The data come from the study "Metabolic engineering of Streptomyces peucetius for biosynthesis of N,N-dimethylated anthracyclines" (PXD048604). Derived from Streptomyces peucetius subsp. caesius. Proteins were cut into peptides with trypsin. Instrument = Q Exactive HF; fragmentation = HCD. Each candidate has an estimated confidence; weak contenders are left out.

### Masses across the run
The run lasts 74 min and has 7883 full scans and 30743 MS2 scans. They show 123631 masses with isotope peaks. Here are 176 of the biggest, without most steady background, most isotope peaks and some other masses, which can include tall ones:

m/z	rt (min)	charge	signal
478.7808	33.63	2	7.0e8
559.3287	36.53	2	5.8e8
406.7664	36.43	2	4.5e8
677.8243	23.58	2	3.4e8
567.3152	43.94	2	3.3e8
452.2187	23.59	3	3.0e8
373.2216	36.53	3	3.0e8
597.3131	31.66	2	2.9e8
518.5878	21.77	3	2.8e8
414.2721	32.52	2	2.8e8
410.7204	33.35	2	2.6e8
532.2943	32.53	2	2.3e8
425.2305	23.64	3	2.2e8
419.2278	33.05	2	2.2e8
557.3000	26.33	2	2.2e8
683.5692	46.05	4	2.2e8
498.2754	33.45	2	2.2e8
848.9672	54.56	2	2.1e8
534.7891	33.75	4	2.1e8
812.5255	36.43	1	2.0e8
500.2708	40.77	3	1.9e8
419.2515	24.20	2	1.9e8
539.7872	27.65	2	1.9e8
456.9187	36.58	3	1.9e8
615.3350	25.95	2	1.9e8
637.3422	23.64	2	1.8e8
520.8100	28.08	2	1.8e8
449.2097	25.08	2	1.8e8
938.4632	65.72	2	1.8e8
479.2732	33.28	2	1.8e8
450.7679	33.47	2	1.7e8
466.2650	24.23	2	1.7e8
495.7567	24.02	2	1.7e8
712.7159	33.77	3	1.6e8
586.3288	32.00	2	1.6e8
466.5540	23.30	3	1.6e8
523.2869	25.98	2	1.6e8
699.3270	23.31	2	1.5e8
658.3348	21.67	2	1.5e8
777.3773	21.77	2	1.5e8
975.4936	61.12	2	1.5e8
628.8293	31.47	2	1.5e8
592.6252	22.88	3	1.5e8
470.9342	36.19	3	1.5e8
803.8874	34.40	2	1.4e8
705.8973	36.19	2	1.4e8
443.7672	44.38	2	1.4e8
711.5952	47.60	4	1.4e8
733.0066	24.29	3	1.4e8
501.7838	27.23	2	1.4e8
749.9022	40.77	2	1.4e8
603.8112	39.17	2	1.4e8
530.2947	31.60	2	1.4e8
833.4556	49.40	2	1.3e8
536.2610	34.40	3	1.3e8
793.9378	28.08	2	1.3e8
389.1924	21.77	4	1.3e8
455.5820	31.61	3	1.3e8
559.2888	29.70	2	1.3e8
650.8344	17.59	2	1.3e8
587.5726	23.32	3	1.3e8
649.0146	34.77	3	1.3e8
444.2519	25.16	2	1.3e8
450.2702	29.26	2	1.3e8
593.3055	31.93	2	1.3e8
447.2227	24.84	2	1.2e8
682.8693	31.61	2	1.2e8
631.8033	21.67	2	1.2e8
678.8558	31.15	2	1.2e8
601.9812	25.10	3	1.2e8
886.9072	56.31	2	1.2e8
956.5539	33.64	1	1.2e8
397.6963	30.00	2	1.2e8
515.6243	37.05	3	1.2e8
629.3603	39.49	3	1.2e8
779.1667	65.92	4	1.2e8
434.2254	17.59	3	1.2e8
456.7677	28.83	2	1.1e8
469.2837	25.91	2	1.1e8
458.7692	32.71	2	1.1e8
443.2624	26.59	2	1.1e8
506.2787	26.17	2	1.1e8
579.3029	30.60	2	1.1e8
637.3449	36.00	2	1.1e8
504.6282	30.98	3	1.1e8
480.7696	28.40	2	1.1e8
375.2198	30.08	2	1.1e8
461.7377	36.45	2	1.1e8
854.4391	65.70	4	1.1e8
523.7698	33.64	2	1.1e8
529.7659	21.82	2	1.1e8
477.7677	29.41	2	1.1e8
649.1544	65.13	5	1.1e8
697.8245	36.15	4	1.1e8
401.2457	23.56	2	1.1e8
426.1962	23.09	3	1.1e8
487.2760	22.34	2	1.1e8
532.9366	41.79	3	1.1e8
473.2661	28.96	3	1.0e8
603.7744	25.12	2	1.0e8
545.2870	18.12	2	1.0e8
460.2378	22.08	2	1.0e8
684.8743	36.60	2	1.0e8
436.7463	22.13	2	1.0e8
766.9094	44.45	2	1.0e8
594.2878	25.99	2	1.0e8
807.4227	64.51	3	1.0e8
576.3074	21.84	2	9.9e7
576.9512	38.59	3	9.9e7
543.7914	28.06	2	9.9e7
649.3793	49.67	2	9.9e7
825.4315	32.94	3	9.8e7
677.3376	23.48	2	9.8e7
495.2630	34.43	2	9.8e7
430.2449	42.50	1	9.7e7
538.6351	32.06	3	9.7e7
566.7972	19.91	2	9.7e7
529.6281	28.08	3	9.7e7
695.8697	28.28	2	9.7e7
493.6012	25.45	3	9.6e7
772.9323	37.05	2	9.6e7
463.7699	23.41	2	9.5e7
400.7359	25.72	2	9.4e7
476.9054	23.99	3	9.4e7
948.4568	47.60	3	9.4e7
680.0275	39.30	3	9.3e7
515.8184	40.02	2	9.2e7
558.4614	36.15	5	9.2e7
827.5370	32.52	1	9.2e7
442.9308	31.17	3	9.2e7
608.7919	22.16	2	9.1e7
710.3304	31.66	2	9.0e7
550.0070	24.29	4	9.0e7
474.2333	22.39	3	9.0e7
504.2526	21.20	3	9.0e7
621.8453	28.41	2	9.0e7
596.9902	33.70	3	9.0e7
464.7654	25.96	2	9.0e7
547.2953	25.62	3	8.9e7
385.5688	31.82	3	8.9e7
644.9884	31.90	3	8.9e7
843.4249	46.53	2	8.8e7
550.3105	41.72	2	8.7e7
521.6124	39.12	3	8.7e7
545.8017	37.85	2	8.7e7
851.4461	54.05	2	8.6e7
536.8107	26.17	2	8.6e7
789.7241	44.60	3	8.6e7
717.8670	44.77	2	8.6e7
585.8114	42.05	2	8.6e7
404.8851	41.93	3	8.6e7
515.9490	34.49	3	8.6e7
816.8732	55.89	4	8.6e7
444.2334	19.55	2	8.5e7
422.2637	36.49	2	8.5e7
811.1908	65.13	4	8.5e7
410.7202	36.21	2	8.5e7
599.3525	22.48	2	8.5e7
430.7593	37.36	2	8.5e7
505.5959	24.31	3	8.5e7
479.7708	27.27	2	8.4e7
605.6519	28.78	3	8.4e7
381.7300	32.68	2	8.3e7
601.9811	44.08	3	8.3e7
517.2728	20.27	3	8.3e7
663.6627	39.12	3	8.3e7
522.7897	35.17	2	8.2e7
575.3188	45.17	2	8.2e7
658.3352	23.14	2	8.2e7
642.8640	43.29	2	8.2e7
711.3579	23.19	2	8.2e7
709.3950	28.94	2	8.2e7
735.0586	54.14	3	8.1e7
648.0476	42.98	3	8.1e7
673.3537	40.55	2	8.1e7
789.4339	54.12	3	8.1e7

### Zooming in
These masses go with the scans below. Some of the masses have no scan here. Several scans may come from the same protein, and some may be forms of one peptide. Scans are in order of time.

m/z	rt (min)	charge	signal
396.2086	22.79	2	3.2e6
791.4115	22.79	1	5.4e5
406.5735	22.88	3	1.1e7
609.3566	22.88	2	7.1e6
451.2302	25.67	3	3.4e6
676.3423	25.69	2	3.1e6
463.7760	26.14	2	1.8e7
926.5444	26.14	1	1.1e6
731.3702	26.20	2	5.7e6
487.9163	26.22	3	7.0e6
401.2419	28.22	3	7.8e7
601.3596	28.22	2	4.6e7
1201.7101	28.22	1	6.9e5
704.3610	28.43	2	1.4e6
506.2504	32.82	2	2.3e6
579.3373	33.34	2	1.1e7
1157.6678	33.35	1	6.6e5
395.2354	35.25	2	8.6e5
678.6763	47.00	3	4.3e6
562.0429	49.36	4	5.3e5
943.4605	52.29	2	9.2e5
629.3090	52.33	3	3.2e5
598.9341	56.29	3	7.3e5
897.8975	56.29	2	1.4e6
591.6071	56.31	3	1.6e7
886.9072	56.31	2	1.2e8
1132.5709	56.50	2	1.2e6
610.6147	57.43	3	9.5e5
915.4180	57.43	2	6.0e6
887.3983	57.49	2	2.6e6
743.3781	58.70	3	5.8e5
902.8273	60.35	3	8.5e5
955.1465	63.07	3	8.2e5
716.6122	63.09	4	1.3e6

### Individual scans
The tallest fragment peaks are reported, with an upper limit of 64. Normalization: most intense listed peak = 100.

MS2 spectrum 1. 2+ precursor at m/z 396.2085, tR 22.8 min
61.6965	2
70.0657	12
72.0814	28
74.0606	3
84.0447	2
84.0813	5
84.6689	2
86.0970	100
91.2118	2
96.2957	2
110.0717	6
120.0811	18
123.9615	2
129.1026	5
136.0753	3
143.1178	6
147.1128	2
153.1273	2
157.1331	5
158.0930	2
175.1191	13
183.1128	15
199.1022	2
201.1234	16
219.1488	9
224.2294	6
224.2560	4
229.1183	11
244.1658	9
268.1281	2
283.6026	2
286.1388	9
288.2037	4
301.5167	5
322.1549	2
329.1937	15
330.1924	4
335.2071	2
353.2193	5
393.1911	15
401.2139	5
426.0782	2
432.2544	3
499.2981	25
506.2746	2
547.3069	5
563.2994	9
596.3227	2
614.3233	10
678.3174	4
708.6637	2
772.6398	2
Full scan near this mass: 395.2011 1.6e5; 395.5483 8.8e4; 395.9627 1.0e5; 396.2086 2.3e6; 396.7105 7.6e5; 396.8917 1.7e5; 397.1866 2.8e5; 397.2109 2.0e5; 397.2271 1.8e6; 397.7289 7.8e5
Interpreted peaks: y1 = 175.1191; y2 = 322.1549; y3 = 393.1911; y4 = 506.2746; y5 = 563.2994; y6 = 678.3174; b2 = 229.1183; b3 = 286.1388; y1-NH3 = 158.0930; y3-CH4SO = 329.1937; y5-CH4SO = 499.2981; y6-CH4SO = 614.3233; b3-H2O = 268.1281; a2 = 201.1234; imm. L/I = 86.0970
Rank 1: LDGIAM[+15.9949]R, almost certain, 99%

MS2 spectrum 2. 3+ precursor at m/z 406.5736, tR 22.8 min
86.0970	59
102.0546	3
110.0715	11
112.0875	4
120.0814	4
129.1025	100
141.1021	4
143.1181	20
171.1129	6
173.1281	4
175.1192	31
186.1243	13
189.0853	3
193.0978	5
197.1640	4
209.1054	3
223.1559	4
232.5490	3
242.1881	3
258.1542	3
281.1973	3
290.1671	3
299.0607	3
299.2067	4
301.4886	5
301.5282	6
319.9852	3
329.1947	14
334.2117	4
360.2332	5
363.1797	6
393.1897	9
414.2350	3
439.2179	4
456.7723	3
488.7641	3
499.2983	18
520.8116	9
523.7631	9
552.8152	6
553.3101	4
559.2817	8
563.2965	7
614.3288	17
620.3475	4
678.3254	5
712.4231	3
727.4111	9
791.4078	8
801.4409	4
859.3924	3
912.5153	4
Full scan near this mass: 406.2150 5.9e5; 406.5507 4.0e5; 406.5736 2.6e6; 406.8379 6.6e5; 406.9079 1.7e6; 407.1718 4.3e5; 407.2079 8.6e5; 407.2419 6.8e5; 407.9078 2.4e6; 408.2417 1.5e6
Relative to scan 1, the neutral mass is about 426.30 Da heavier. The peaks in common include that scan's y1, y3, y5 and y6. Shifted by that mass: scan 1's b3 to 712.4231 (b7 here).
Interpreted peaks: y1 = 175.1192; y3 = 393.1897; y5 = 563.2965; y6 = 678.3254; y7 = 791.4078; y9++ = 488.7641; y10++ = 552.8152; b2 = 242.1881; b3 = 299.2067; b7 = 712.4231; y2-CH4SO = 258.1542; y3-CH4SO = 329.1947; y5-CH4SO = 499.2983; y6-CH4SO = 614.3288; y7-CH4SO = 727.4111; y10-CH4SO++ = 520.8116; b3-H2O = 281.1973; b3-H2O++ = 141.1021; internal GKLD = 414.2350; imm. L/I = 86.0970; imm. R-NH3 = 112.0875
Rank 1: LKGKLDGIAM[+15.9949]R, almost certain, 99%

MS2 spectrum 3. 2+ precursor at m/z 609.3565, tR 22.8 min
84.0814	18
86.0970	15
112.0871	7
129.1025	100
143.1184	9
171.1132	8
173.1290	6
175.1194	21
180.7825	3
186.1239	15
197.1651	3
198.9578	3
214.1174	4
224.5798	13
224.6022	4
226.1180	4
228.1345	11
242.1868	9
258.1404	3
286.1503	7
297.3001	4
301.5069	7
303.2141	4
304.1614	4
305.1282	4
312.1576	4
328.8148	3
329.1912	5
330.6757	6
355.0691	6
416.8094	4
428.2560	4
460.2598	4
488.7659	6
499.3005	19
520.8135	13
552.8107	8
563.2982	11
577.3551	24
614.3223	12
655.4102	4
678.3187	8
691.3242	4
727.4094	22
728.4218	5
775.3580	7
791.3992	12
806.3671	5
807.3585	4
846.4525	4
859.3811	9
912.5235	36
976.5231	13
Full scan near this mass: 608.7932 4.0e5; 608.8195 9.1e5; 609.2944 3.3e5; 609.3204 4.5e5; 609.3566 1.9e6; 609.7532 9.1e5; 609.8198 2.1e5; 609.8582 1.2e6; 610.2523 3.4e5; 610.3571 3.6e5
Same neutral mass as scan 2, in a different charge state and at about the same time. The peaks in common include that scan's b2, y1, y5, y6, y7, y9++ and y10++.
Interpreted peaks: y1 = 175.1194; y5 = 563.2982; y6 = 678.3187; y7 = 791.3992; y8++ = 460.2598; y9 = 976.5231; y9++ = 488.7659; y10++ = 552.8107; b2 = 242.1868; b6 = 655.4102; y2-NH3 = 305.1282; y3-CH4SO = 329.1912; y5-CH4SO = 499.3005; y6-CH4SO = 614.3223; y7-CH4SO = 727.4094; y8-CH4SO++ = 428.2560; y9-CH4SO = 912.5235; y10-CH4SO++ = 520.8135; p-CH4SO++ = 577.3551; imm. K-NH3 = 84.0814; imm. L/I = 86.0970; imm. R-NH3 = 112.0871
Rank 1: LKGKLDGIAM[+15.9949]R, almost certain, 99%

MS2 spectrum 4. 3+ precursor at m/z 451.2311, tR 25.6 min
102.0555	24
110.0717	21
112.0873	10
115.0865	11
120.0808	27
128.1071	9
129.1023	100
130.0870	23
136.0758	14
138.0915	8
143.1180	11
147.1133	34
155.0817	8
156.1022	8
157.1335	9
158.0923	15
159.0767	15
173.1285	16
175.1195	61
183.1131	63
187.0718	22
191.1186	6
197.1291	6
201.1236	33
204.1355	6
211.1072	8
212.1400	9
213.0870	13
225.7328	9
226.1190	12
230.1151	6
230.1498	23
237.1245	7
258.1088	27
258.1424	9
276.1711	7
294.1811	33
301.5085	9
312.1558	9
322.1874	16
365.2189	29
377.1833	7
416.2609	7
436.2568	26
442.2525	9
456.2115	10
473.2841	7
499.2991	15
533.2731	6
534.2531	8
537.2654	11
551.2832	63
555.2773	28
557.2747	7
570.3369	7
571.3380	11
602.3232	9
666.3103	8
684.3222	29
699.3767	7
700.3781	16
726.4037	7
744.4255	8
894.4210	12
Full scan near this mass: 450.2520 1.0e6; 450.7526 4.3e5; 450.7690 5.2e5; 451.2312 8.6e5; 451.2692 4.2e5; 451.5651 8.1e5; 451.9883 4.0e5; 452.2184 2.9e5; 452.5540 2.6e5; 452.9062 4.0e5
Interpreted peaks: y1 = 147.1133; y2 = 294.1811; y3 = 365.2189; y3++ = 183.1131; y4 = 436.2568; y5 = 551.2832; y8 = 894.4210; y1-H2O = 129.1023; y1-NH3 = 130.0870; y2-H2O = 276.1711; y5-NH3 = 534.2531; b2-H2O = 211.1072; b3-H2O = 312.1558; b5-H2O = 555.2773; b6-H2O = 684.3222; a1 = 102.0555; a2 = 201.1236; internal N[+0.9840]A-CO = 159.0767; internal N[+0.9840]A = 187.0718; internal TK-H2O = 212.1400; internal TK = 230.1498; internal N[+0.9840]AA = 258.1088; imm. F = 120.0808
Rank 1: EVTKDEVN[+0.9840]AAFK, almost certain, 99%

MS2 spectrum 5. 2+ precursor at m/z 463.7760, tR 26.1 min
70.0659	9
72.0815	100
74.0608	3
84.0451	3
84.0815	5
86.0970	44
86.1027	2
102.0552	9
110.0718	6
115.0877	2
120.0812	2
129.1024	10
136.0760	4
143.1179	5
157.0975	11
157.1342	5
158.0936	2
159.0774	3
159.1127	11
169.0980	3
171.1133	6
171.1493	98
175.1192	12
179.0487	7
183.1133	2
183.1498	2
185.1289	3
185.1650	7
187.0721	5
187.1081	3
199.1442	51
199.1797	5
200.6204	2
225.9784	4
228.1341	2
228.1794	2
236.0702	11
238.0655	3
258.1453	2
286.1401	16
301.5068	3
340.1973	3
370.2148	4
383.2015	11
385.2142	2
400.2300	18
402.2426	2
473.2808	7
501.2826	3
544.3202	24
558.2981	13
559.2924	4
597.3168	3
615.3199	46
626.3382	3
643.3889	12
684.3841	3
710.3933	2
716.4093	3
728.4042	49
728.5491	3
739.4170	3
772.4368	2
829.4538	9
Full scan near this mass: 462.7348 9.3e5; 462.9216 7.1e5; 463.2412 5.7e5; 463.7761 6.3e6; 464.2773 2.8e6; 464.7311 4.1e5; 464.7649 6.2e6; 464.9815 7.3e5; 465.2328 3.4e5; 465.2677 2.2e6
Interpreted peaks: y1 = 175.1192; y4 = 400.2300; y5 = 501.2826; y6 = 558.2981; y7 = 615.3199; y8 = 728.4042; b2 = 199.1442; y1-NH3 = 158.0936; y4-NH3 = 383.2015; y8-H2O = 710.3933; a2 = 171.1493; internal LG-CO = 143.1179; internal GT = 159.0774; internal LG = 171.1133; internal LGG = 228.1341; imm. P = 70.0659; imm. V = 72.0815; imm. T = 74.0608; imm. L/I = 86.0970
Rank 1: VVLGGTPGAR, almost certain, 99%

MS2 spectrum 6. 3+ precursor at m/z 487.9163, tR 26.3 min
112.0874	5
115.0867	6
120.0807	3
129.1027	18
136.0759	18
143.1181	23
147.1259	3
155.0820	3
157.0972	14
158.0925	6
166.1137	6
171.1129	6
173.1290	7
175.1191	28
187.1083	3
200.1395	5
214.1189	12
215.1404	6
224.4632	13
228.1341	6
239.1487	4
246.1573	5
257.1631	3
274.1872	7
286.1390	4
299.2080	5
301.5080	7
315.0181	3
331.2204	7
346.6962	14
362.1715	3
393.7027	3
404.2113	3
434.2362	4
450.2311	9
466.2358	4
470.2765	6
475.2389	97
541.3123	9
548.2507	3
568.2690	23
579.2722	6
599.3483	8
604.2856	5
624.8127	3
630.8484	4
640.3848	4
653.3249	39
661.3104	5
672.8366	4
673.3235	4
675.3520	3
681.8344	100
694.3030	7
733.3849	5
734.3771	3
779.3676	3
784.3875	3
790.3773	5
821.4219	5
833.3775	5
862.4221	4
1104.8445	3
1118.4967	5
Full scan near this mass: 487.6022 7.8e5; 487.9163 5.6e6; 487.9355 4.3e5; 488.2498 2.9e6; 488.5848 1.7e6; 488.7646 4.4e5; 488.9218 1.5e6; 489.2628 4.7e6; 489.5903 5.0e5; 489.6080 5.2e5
Interpreted peaks: y1 = 175.1191; y4 = 450.2311; y5 = 579.2722; y6 = 694.3030; y8++ = 475.2389; y10++ = 568.2690; y11++ = 624.8127; y12++ = 653.3249; y13++ = 681.8344; b2 = 157.0972; b3 = 214.1189; y1-NH3 = 158.0925; y7-NH3 = 833.3775; y8-H2O++ = 466.2358; y13-NH3++ = 673.3235; a2 = 129.1027; internal GI-CO = 143.1181; internal GI = 171.1129; internal GGI = 228.1341; internal ADV = 286.1390; imm. R-NH3 = 112.0874
Rank 1: VGGIADVRDETSSR, almost certain, 99%

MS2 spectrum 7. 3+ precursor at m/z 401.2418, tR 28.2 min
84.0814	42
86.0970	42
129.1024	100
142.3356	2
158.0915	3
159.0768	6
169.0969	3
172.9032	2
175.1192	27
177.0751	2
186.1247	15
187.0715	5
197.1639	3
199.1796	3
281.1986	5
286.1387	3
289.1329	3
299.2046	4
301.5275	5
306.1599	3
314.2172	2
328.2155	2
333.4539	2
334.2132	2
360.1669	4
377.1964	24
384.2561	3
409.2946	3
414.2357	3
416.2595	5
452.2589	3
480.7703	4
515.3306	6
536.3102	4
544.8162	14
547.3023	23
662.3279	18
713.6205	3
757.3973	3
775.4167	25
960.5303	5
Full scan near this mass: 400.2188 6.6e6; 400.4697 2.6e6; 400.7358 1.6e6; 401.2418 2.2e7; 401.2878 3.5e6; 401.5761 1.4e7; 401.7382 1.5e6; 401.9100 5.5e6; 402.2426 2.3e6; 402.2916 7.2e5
Relative to scan 3, the neutral mass is about 15.99 Da lighter. Shared peaks include scan 3's y1. Shifted by that mass, divided by the ion's charge: scan 3's y5 to 547.3023, y6 to 662.3279, y7 to 775.4167, y8++ to 452.2589, y9 to 960.5303.
Interpreted peaks: y1 = 175.1192; y2 = 306.1599; y3 = 377.1964; y5 = 547.3023; y6 = 662.3279; y7 = 775.4167; y8++ = 452.2589; y9 = 960.5303; y9++ = 480.7703; y10++ = 544.8162; b3 = 299.2046; y1-NH3 = 158.0915; y2-NH3 = 289.1329; y3-NH3 = 360.1669; y7-H2O = 757.3973; b3-H2O = 281.1986; b4-H2O = 409.2946; internal KG = 186.1247; internal LDG = 286.1387; internal KGK = 314.2172; internal GKLD = 414.2357; imm. K-NH3 = 84.0814; imm. L/I = 86.0970
Rank 1: LKGKLDGIAMR, almost certain, 99%

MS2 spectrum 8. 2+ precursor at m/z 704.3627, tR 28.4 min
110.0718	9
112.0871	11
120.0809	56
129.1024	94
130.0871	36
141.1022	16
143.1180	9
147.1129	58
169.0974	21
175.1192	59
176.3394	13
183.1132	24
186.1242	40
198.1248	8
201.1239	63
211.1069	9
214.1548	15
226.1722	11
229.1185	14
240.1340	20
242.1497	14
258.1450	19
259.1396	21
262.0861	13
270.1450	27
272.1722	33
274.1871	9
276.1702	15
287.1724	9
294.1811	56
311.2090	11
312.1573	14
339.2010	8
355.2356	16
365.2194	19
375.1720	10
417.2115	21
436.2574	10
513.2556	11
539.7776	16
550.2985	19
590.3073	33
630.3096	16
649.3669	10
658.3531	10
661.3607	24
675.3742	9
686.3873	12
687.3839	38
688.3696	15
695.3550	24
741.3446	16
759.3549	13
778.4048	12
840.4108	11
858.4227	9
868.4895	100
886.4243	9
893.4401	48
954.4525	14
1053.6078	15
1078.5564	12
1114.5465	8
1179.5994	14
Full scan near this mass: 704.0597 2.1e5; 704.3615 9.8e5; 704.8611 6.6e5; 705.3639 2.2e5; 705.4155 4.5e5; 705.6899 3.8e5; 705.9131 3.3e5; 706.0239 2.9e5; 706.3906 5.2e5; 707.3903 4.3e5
Relative to scan 4, this peptide measures about 56.04 Da heavier. The peaks in common include scan 4's y1, y2, y3 and y4.
Interpreted peaks: y1 = 147.1129; y2 = 294.1811; y3 = 365.2194; y4 = 436.2574; y5 = 550.2985; y6 = 649.3669; y7 = 778.4048; y8 = 893.4401; y9 = 1078.5564; y9++ = 539.7776; y10 = 1179.5994; y10++ = 590.3073; b2 = 229.1185; b5 = 630.3096; b6 = 759.3549; b7 = 858.4227; b10 = 1114.5465; y1-H2O = 129.1024; y1-NH3 = 130.0871; y2-H2O = 276.1702; b2-H2O = 211.1069; b3-H2O = 312.1573; b6-H2O = 741.3446; b7-H2O = 840.4108; b8-H2O = 954.4525; b9-H2O++ = 513.2556; a2 = 201.1239; p-H2O++ = 695.3550; internal TK[+57.0215] = 287.1724; imm. F = 120.0809
Rank 1: EVTK[+57.0215]DEVNAAFK, highly likely, 90%

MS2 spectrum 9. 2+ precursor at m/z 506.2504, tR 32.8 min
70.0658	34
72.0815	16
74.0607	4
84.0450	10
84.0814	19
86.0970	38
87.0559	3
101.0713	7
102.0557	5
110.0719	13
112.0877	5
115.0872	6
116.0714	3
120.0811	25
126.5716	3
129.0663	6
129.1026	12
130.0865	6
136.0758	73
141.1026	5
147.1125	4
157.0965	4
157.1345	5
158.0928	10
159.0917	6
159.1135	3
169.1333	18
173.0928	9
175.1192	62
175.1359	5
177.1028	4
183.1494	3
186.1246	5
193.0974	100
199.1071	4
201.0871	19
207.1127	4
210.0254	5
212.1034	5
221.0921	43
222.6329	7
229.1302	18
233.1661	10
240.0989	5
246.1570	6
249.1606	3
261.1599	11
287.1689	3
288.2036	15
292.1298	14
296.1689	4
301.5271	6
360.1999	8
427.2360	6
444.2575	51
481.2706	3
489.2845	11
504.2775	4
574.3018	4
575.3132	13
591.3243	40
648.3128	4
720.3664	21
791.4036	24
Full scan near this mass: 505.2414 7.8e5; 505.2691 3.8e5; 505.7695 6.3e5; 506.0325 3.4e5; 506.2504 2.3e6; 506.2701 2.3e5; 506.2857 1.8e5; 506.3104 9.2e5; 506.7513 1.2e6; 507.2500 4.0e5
Interpreted peaks: y1 = 175.1192; y2 = 246.1570; y4 = 444.2575; y4++ = 222.6329; y5 = 591.3243; y5++ = 296.1689; y6 = 720.3664; y7 = 791.4036; b2 = 221.0921; b3 = 292.1298; y1-NH3 = 158.0928; y2-NH3 = 229.1302; y4-NH3 = 427.2360; y5-NH3 = 574.3018; a2 = 193.0974; internal TA = 173.0928; internal PT = 199.1071; internal AE = 201.0871; imm. P = 70.0658; imm. T = 74.0607; imm. E-H2O = 84.0450; imm. E = 102.0557; imm. R-NH3 = 112.0877; imm. F = 120.0811; imm. Y = 136.0758
Rank 1: GYAEFPTAR, almost certain, 99%

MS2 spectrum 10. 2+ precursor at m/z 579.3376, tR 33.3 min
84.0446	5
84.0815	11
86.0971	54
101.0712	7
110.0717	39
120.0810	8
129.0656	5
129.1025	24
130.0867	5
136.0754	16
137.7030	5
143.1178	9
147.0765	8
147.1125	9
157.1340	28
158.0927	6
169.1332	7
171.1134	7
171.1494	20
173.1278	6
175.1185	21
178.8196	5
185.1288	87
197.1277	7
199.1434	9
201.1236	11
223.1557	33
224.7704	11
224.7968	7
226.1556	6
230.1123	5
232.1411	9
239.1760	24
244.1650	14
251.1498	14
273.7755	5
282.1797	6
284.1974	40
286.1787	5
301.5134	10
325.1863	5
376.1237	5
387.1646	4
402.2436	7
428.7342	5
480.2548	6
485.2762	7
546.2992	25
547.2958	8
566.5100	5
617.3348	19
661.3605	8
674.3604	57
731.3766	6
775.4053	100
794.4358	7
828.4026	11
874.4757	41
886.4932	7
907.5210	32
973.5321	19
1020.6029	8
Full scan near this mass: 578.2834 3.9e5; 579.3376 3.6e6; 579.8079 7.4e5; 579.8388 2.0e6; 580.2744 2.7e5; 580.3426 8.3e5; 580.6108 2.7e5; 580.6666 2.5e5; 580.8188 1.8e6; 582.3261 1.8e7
Interpreted peaks: y1 = 175.1185; y2 = 232.1411; y4 = 402.2436; y6 = 546.2992; y7 = 617.3348; y8 = 674.3604; y9 = 775.4053; y10 = 874.4757; y11 = 973.5321; b2 = 185.1288; b3 = 284.1974; y1-NH3 = 158.0927; y10-H2O++ = 428.7342; a2 = 157.1340; internal GA-CO = 101.0712; internal GA = 129.0656; internal AV-CO = 143.1178; internal AV = 171.1134; internal VV-CO = 171.1494; internal VT-CO = 173.1278; internal VV = 199.1434; internal VT = 201.1236; internal TGA = 230.1123; imm. L/I = 86.0971
Rank 1: IAVVTGAGSGIGR, almost certain, 99%

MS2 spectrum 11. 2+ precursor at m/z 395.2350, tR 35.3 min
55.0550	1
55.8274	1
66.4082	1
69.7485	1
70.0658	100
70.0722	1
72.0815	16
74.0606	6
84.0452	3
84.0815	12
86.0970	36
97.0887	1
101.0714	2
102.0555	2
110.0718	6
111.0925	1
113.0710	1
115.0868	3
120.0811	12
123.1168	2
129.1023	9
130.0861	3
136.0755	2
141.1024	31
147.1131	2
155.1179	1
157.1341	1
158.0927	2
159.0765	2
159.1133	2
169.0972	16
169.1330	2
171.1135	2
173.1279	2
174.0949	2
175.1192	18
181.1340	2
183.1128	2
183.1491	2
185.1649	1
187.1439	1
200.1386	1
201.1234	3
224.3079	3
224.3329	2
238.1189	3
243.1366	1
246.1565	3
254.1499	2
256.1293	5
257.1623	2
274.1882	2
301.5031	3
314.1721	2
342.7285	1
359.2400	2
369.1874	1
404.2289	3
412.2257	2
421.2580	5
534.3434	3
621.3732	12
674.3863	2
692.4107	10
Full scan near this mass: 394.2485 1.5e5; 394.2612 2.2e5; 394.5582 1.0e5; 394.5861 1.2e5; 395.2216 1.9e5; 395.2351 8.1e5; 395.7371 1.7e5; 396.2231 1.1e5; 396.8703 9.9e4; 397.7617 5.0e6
Interpreted peaks: y1 = 175.1192; y2 = 274.1882; y3 = 421.2580; y4 = 534.3434; y5 = 621.3732; y6 = 692.4107; b2 = 169.0972; b3 = 256.1293; y1-NH3 = 158.0927; y2-NH3 = 257.1623; y3-NH3 = 404.2289; b3-H2O = 238.1189; a2 = 141.1024; internal AS = 159.0765; internal SI-CO = 173.1279; internal SI-H2O = 183.1128; internal SI = 201.1234; imm. P = 70.0658; imm. V = 72.0815; imm. L/I = 86.0970; imm. F = 120.0811
Rank 1: PASIFVR, almost certain, 99%

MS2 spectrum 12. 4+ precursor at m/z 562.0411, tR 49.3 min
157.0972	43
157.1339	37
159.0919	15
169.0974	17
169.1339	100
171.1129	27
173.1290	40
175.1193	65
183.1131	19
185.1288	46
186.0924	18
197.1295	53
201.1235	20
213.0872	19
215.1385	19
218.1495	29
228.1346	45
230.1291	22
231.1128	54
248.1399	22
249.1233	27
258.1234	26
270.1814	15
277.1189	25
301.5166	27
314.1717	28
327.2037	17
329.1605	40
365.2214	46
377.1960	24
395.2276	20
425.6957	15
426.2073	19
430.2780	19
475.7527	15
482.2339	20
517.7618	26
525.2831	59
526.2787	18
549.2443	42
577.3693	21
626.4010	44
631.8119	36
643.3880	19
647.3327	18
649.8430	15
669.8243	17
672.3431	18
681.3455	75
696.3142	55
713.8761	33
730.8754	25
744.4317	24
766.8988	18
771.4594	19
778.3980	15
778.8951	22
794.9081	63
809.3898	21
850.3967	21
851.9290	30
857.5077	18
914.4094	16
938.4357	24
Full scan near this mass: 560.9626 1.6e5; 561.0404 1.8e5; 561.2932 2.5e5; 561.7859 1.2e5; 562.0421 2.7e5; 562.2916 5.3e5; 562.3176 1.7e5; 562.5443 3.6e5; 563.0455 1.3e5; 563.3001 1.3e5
Interpreted peaks: y2 = 218.1495; y3 = 365.2214; y3++ = 183.1131; y5 = 577.3693; y7++ = 395.2276; y11++ = 649.8430; y13++ = 713.8761; y14++ = 778.3980; y15++ = 851.9290; y2-NH3 = 201.1235; b2-H2O = 258.1234; b3-H2O = 329.1605; b4-H2O = 426.2073; b5-H2O = 525.2831; b6-H2O = 672.3431; a2 = 248.1399; y14++ isotope = 778.8951
Rank 1: QFAPVFEGASERHPDLVFAK, highly likely, 90%

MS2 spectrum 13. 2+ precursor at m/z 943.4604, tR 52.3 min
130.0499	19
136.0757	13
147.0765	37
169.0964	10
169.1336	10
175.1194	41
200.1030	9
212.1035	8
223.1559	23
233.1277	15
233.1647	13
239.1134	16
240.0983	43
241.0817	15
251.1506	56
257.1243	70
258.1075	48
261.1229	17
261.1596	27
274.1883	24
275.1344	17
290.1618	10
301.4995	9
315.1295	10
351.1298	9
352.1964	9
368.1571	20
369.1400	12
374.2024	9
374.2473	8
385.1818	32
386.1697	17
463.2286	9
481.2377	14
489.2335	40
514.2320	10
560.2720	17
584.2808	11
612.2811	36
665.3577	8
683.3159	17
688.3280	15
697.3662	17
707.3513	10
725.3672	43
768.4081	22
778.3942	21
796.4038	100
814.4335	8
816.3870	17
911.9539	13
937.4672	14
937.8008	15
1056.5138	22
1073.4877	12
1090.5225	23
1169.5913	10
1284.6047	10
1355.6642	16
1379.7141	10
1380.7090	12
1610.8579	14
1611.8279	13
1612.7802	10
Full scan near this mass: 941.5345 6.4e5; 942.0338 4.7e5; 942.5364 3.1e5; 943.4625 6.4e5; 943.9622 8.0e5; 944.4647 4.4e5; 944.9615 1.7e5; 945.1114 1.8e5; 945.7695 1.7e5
Interpreted peaks: y1 = 147.0765; y2 = 275.1344; y9 = 1090.5225; b2 = 251.1506; b3 = 352.1964; b4 = 481.2377; b5 = 612.2811; b6 = 725.3672; b7 = 796.4038; b9 = 1056.5138; b10 = 1169.5913; b11 = 1284.6047; b12 = 1355.6642; y1-NH3 = 130.0499; y2-H2O = 257.1243; y2-NH3 = 258.1075; y3-H2O = 385.1818; y3-NH3 = 386.1697; y4-NH3 = 514.2320; y9-NH3 = 1073.4877; b4-H2O = 463.2286; b6-H2O = 707.3513; b7-H2O = 778.3942; a2 = 223.1559; a5 = 584.2808; a6 = 697.3662; a7 = 768.4081; internal AP = 169.0964; internal AQ = 200.1030; internal PY-CO = 233.1277; internal PY = 261.1229; internal DAQ = 315.1295; internal PYLD = 489.2335; internal PYLDA = 560.2720; internal PYLDAQ = 688.3280; imm. Y = 136.0757
Rank 1: HLTEMLAPYLDAQQQQ, almost certain, 99%

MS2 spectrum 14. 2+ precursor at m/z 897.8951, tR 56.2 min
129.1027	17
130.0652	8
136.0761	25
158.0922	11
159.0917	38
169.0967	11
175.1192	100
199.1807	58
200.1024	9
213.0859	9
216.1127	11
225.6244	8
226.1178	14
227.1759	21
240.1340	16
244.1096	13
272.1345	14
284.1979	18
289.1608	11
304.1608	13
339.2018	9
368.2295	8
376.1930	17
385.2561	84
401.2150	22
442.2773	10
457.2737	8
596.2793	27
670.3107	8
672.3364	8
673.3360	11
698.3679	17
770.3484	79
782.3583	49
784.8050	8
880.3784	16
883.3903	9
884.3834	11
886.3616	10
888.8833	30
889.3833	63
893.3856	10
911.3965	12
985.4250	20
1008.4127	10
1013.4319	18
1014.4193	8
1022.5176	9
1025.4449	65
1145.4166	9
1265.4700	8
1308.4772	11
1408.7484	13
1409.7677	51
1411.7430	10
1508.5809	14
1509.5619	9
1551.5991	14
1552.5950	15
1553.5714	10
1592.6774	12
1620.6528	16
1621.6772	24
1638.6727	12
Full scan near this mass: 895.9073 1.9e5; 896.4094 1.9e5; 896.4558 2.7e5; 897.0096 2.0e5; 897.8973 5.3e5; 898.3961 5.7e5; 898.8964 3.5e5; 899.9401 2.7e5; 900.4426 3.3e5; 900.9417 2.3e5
Interpreted peaks: y1 = 175.1192; y2 = 289.1608; y3 = 376.1930; y5 = 596.2793; y6 = 782.3583; y7 = 911.3965; y8 = 1025.4449; y12++ = 784.8050; b2 = 227.1759; b3 = 284.1979; b6 = 770.3484; b7 = 884.3834; b8 = 1013.4319; b13 = 1620.6528; y1-NH3 = 158.0922; y2-NH3 = 272.1345; y7-H2O = 893.3856; y8-NH3 = 1008.4127; y9-NH3 = 1145.4166; y10-NH3 = 1308.4772; y12-NH3 = 1551.5991; a2 = 199.1807; a13 = 1592.6774; p-H2O++ = 888.8833; p-NH3++ = 889.3833; internal GW-CO = 216.1127; internal GW = 244.1096; imm. Y = 136.0761; imm. W = 159.0917; y12-NH3 isotope = 1552.5950
Rank 1: ILGWYDNEWGYSNR and a sodium ion in place of a proton (+21.982 Da), position not fixed by the fragments, highly likely, 90%

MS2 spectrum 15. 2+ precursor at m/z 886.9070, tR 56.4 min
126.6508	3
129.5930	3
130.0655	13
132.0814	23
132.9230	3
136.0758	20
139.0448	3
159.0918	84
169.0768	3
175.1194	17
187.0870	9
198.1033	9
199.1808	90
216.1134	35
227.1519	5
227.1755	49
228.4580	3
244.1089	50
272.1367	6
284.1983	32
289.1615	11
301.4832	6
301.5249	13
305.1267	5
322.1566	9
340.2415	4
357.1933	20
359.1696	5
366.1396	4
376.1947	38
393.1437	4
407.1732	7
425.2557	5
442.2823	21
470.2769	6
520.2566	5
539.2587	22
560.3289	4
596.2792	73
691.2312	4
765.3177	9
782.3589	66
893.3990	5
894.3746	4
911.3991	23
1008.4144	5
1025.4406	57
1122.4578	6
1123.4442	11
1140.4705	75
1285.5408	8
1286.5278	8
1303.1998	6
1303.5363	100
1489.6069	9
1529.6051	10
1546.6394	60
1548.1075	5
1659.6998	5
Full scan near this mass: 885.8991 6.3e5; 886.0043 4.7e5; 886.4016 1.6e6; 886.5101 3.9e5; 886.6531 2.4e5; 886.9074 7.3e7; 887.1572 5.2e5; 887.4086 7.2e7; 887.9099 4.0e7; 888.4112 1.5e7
Compared with scan 14, this peptide measures about 21.98 Da lighter. The peaks in common include scan 14's b3, y1, y2, y3, y5, y6, y7 and y8.
Interpreted peaks: y1 = 175.1194; y2 = 289.1615; y3 = 376.1947; y4 = 539.2587; y5 = 596.2792; y6 = 782.3589; y7 = 911.3991; y8 = 1025.4406; y9 = 1140.4705; y10 = 1303.5363; y11 = 1489.6069; y12 = 1546.6394; b2 = 227.1755; b3 = 284.1983; b4 = 470.2769; y2-NH3 = 272.1367; y3-NH3 = 359.1696; y7-H2O = 893.3990; y7-NH3 = 894.3746; y8-NH3 = 1008.4144; y9-H2O = 1122.4578; y9-NH3 = 1123.4442; y12-NH3 = 1529.6051; a2 = 199.1808; a4 = 442.2823; internal GW-CO = 216.1134; internal GW = 244.1089; internal LGW = 357.1933; internal YDN = 393.1437; internal GWY = 407.1732; internal LGWY = 520.2566; imm. Y = 136.0758; imm. W = 159.0918
Rank 1: ILGWYDNEWGYSNR, almost certain, 99%

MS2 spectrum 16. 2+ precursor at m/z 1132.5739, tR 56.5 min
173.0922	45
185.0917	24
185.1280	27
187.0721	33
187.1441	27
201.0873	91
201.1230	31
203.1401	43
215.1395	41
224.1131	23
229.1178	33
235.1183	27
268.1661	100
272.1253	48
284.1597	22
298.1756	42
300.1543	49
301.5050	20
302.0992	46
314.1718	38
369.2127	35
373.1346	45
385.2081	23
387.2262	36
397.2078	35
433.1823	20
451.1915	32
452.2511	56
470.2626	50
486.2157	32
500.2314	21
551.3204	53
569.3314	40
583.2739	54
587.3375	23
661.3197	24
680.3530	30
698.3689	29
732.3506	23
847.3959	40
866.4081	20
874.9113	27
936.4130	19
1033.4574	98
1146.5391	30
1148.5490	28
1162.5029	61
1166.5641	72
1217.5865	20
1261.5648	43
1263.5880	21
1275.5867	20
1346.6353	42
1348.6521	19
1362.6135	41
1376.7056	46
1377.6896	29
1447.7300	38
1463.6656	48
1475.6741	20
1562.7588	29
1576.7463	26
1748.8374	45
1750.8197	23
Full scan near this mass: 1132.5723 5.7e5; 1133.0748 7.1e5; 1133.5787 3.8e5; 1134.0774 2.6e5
Interpreted peaks: y2 = 203.1401; b2 = 173.0922; b4 = 387.2262; b6 = 587.3375; b11 = 1166.5641; b13 = 1376.7056; b14 = 1447.7300; b15 = 1562.7588; b17 = 1748.8374; b17++ = 874.9113; y2-H2O = 185.1280; y3-H2O = 314.1718; y4-H2O = 385.2081; b3-H2O = 268.1661; b4-H2O = 369.2127; b5-H2O = 470.2626; b6-H2O = 569.3314; b7-H2O = 698.3689; b11-H2O = 1148.5490; internal AEA = 272.1253; internal IAD = 300.1543; internal DAD = 302.0992; internal ADAD = 373.1346; internal PIAD = 397.2078; internal EPHS = 451.1915; internal PIADAD = 583.2739
Rank 1: ATLTTVEPHSEPIADADLAEAL, highly likely, 90%

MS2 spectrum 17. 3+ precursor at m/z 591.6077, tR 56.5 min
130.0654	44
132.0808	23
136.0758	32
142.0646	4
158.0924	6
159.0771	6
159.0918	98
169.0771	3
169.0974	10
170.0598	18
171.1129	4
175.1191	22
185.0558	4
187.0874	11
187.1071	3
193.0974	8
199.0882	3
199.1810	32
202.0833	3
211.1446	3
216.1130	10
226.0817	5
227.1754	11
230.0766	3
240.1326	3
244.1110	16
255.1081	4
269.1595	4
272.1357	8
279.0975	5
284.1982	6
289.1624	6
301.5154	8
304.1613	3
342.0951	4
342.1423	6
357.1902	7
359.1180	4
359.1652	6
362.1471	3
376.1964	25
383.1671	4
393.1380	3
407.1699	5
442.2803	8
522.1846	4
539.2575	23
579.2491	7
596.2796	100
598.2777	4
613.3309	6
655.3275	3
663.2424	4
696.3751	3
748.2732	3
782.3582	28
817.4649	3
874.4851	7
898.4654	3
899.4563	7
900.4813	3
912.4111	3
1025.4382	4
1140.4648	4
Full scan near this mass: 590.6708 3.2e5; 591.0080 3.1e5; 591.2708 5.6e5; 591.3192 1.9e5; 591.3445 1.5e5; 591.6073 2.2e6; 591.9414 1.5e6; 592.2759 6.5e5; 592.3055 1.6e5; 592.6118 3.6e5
Same neutral mass as scan 15, at another charge and at about the same time. Shared peaks include that scan's y1, y2, y3, y4, y5, y6, y8 and y9.
Interpreted peaks: y1 = 175.1191; y2 = 289.1624; y3 = 376.1964; y4 = 539.2575; y5 = 596.2796; y6 = 782.3582; y8 = 1025.4382; y9 = 1140.4648; b2 = 227.1754; b3 = 284.1982; y1-NH3 = 158.0924; y2-NH3 = 272.1357; y3-NH3 = 359.1652; y5-NH3 = 579.2491; y6-NH3++ = 383.1671; a2 = 199.1810; internal LG = 171.1129; internal SN = 202.0833; internal DN = 230.0766; internal YD = 279.0975; internal LGW = 357.1902; internal DNE = 359.1180; internal YDN = 393.1380; internal GWY = 407.1699; internal YDNE = 522.1846; imm. Y = 136.0758; imm. W = 159.0918
Rank 1: ILGWYDNEWGYSNR, almost certain, 99%

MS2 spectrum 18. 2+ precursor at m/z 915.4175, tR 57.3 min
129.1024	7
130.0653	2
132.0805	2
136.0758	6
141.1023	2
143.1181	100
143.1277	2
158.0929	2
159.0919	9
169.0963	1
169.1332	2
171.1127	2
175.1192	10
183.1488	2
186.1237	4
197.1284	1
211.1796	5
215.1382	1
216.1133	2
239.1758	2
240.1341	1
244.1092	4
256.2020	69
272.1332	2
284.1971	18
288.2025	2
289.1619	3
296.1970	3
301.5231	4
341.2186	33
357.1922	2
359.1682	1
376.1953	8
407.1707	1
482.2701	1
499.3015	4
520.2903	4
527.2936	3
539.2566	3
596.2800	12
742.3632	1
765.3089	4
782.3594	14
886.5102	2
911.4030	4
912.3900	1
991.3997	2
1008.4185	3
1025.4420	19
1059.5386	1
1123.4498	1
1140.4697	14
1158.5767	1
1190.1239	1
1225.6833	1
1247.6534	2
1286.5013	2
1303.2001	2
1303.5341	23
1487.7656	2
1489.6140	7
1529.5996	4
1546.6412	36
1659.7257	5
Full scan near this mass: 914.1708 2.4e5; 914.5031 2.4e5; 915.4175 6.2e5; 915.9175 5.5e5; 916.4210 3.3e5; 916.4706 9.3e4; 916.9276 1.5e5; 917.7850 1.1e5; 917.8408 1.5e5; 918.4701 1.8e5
Against scan 17, the neutral mass is about 57.02 Da heavier. Shared peaks include scan 17's y1, y2, y3, y4, y5, y6, y8 and y9. Shifted by that mass: that scan's b2 to 284.1971, b3 to 341.2186.
Interpreted peaks: y1 = 175.1192; y2 = 289.1619; y3 = 376.1953; y4 = 539.2566; y5 = 596.2800; y6 = 782.3594; y7 = 911.4030; y8 = 1025.4420; y9 = 1140.4697; y10 = 1303.5341; y11 = 1489.6140; y12 = 1546.6412; y13 = 1659.7257; b1 = 171.1127; b2 = 284.1971; b3 = 341.2186; b4 = 527.2936; y1-NH3 = 158.0929; y2-NH3 = 272.1332; y3-NH3 = 359.1682; y8-NH3 = 1008.4185; y9-NH3 = 1123.4498; y10-NH3 = 1286.5013; y12-NH3 = 1529.5996; y12-NH3++ = 765.3089; a1 = 143.1181; a2 = 256.2020; a4 = 499.3015; internal GW-CO = 216.1133; internal GW = 244.1092; internal LGW = 357.1922; internal GWY = 407.1707; imm. Y = 136.0758; imm. W = 159.0919
Rank 1: [+57.0215]-ILGWYDNEWGYSNR, highly likely, 85%

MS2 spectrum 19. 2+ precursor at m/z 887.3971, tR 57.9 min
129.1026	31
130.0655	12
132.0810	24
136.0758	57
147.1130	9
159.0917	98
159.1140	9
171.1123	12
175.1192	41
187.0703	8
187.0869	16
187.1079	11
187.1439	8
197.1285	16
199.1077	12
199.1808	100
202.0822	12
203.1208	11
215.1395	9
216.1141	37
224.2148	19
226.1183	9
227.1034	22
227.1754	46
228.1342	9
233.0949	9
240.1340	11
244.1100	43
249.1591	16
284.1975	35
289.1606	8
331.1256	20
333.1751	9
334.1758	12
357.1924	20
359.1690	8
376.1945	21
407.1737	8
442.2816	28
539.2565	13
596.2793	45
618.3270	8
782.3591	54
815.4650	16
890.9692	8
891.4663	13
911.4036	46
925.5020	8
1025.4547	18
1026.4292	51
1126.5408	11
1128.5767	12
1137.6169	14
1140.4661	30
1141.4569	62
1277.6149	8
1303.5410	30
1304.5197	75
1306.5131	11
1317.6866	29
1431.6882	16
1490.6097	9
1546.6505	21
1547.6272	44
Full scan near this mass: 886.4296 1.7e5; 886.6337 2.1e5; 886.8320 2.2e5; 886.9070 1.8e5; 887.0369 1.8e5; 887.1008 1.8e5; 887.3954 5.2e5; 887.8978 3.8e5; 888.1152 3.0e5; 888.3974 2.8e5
Against scan 17, the neutral mass is about 0.98 Da heavier. The peaks in common include that scan's b2, b3, y1, y2, y3, y4, y5 and y6. Moved by the same mass: scan 17's y8 to 1026.4292, y9 to 1141.4569.
Interpreted peaks: y1 = 175.1192; y2 = 289.1606; y3 = 376.1945; y4 = 539.2565; y5 = 596.2793; y6 = 782.3591; y7 = 911.4036; y8 = 1026.4292; y9 = 1141.4569; y10 = 1304.5197; y11 = 1490.6097; y12 = 1547.6272; b2 = 227.1754; b3 = 284.1975; y3-NH3 = 359.1690; a2 = 199.1808; internal LG = 171.1123; internal SN = 202.0822; internal GW-CO = 216.1141; internal GW = 244.1100; internal LGW = 357.1924; internal GWY = 407.1737; imm. Y = 136.0758; imm. W = 159.0917
Rank 1: ILGWYDN[+0.9840]EWGYSNR, almost certain, 99%

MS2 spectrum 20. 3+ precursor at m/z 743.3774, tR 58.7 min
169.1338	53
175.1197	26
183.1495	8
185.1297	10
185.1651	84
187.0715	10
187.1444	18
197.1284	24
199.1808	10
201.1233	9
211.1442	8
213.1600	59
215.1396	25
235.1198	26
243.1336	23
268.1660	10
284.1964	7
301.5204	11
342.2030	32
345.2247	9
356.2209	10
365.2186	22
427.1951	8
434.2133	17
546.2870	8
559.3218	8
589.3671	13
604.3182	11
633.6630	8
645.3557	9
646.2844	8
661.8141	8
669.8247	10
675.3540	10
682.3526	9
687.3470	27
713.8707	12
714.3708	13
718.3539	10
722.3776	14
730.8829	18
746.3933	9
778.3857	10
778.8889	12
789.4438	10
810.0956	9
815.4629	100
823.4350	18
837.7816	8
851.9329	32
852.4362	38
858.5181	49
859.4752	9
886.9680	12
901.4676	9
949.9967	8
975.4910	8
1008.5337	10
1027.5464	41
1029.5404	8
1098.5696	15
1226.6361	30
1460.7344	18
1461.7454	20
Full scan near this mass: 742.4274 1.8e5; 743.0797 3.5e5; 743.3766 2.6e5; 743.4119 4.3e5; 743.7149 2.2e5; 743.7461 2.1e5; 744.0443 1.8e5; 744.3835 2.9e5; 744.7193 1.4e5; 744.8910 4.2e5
Against scan 12, this peptide measures about 17.02 Da lighter. The peaks in common include scan 12's y3, y13++, y14++ and y15++.
Interpreted peaks: y3 = 365.2186; y7 = 789.4438; y13++ = 713.8707; y14++ = 778.3857; y15++ = 851.9329; y16++ = 901.4676; y17++ = 949.9967; y17+++ = 633.6630; b4 = 427.1951; y2-NH3 = 201.1233; y13++ isotope = 714.3708; y14++ isotope = 778.8889; y15++ isotope = 852.4362
Rank 1: [-17.0265]-QFAPVFEGASERHPDLVFAK, highly likely, 90%
Probable co-eluting peptide: VLELAAGLPHGAAPDPETLLSR (3+, m/z 743.08): y1 = 175.1197; b2 = 213.1600; b3 = 342.2030; y5 = 589.3671; y7 = 815.4629; y10 = 1098.5696; y12 = 1226.6361

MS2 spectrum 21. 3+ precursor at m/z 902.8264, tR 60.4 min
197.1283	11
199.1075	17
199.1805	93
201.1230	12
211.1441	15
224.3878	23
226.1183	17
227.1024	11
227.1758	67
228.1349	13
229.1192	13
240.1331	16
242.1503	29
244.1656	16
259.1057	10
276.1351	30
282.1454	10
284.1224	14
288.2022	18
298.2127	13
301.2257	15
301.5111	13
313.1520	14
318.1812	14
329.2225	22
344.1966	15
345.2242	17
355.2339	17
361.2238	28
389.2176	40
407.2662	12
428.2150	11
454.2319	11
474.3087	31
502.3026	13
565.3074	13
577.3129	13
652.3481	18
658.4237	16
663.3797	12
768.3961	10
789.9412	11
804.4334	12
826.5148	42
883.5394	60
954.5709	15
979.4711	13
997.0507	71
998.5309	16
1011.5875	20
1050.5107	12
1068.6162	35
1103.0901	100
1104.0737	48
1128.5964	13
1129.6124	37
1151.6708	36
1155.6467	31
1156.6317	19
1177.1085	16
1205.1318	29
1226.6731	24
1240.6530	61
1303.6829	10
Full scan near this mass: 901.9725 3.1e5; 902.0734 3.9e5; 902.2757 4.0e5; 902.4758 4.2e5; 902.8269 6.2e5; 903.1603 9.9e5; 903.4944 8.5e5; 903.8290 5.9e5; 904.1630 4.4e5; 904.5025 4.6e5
Interpreted peaks: y2 = 288.2022; y3 = 345.2242; y6 = 658.4237; y8 = 826.5148; y9 = 883.5394; y10 = 954.5709; y11 = 1011.5875; y12 = 1068.6162; y13 = 1155.6467; y14 = 1226.6731; y21++ = 997.0507; y23++ = 1103.0901; y25++ = 1205.1318; y26++ = 1240.6530; b2 = 227.1758; b3 = 298.2127; b4 = 355.2339; b5 = 502.3026; a2 = 199.1805; a5 = 474.3087; internal SL = 201.1230; internal AGP = 226.1183; internal VE = 229.1192; internal LAG = 242.1503; internal AGF = 276.1351; internal GPAS = 313.1520; internal LAGF = 389.2176
Rank 1: ILAGFPDERPGVVEASGGAGPASLIGLR, almost certain, 99%

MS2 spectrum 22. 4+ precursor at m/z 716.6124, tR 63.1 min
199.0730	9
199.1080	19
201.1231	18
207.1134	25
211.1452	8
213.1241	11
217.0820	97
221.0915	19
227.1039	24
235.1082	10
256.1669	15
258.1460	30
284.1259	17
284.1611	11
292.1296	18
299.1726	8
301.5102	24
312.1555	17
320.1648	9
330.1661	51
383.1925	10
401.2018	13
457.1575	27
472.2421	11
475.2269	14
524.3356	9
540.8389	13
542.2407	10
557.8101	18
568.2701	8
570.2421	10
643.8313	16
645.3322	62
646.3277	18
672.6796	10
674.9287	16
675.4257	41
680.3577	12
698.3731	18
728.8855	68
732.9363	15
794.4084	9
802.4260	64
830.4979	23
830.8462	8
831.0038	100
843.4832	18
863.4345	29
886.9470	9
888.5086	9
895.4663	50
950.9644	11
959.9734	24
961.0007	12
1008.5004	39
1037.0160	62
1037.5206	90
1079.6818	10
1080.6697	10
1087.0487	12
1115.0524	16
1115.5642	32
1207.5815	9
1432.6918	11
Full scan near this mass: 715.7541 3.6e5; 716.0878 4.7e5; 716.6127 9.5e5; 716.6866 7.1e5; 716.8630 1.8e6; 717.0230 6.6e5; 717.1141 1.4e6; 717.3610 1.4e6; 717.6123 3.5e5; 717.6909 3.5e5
Interpreted peaks: y4 = 524.3356; y7 = 843.4832; y9++ = 557.8101; y11++ = 643.8313; y13++ = 728.8855; y14++ = 802.4260; y15++ = 895.4663; y16++ = 959.9734; y17++ = 1008.5004; y17+++ = 672.6796; y18++ = 1037.0160; y20++ = 1115.0524; b2 = 217.0820; b3 = 330.1661; b4 = 401.2018; b5 = 472.2421; y15-NH3++ = 886.9470; y16-H2O++ = 950.9644; b2-H2O = 199.0730; b3-H2O = 312.1555; b4-H2O = 383.1925; internal PE-CO = 199.1080; internal AY-CO = 207.1134; internal YG = 221.0915; internal PE = 227.1039; internal AY = 235.1082; internal LAA = 256.1669; internal GPE = 284.1259; internal AYG = 292.1296; y18++ isotope = 1037.5206
Rank 1: SELAAYGVGPEWFGLGDRDFATHIVR, almost certain, 99%

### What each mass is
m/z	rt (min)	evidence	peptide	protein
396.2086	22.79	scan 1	LDGIAM[+15.9949]R	gap
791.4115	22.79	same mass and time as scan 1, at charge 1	LDGIAM[+15.9949]R	gap
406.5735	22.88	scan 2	LKGKLDGIAM[+15.9949]R	gap
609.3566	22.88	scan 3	LKGKLDGIAM[+15.9949]R	gap
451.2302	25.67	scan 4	EVTKDEVN[+0.9840]AAFK	gap
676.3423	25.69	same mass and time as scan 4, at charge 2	EVTKDEVN[+0.9840]AAFK	gap
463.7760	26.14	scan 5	VVLGGTPGAR	-
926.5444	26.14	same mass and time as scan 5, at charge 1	VVLGGTPGAR	-
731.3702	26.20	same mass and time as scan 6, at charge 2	VGGIADVRDETSSR	-
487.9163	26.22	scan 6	VGGIADVRDETSSR	-
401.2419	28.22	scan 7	LKGKLDGIAMR	gap
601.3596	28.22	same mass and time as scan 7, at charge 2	LKGKLDGIAMR	gap
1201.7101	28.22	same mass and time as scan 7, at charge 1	LKGKLDGIAMR	gap
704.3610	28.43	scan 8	EVTK[+57.0215]DEVNAAFK	gap
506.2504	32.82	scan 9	GYAEFPTAR	-
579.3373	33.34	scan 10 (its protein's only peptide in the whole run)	IAVVTGAGSGIGR	SDR family oxidoreductase (A0ABY6I7H9) (rests on one peptide)
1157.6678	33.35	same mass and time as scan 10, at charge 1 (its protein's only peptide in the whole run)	IAVVTGAGSGIGR	SDR family oxidoreductase (A0ABY6I7H9) (rests on one peptide)
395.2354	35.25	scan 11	PASIFVR	Phosphocarrier protein HPr (A0ABY6IGD8)
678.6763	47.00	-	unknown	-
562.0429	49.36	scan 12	QFAPVFEGASERHPDLVFAK	-
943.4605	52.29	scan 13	HLTEMLAPYLDAQQQQ	-
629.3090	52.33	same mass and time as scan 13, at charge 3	HLTEMLAPYLDAQQQQ	-
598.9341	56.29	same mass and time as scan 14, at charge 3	ILGWYDNEWGYSNR, carrying a sodium ion in place of a proton (+21.982 Da) at an undetermined site	gap
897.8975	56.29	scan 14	ILGWYDNEWGYSNR with a sodium ion in place of a proton (+21.982 Da) (unlocalised)	gap
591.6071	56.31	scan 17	ILGWYDNEWGYSNR	gap
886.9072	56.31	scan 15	ILGWYDNEWGYSNR	gap
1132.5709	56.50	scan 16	ATLTTVEPHSEPIADADLAEAL	-
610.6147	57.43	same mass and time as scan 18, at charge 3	[+57.0215]-ILGWYDNEWGYSNR	gap
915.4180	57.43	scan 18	[+57.0215]-ILGWYDNEWGYSNR	gap
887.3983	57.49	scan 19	ILGWYDN[+0.9840]EWGYSNR	gap
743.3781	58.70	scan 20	[-17.0265]-QFAPVFEGASERHPDLVFAK	-
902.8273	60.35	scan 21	ILAGFPDERPGVVEASGGAGPASLIGLR	-
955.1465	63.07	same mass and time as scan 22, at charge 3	SELAAYGVGPEWFGLGDRDFATHIVR	-
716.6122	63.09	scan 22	SELAAYGVGPEWFGLGDRDFATHIVR	-

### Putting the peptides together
- Scans 1, 2, 3, 4, 7, 8, 14, 15, 17, 18 and 19: 4 peptides of Type I glyceraldehyde-3-phosphate dehydrogenase (gap, A0ABY6I3E6). These scans cover residues 224-234, 252-263 and 311-324 of its 336 residues.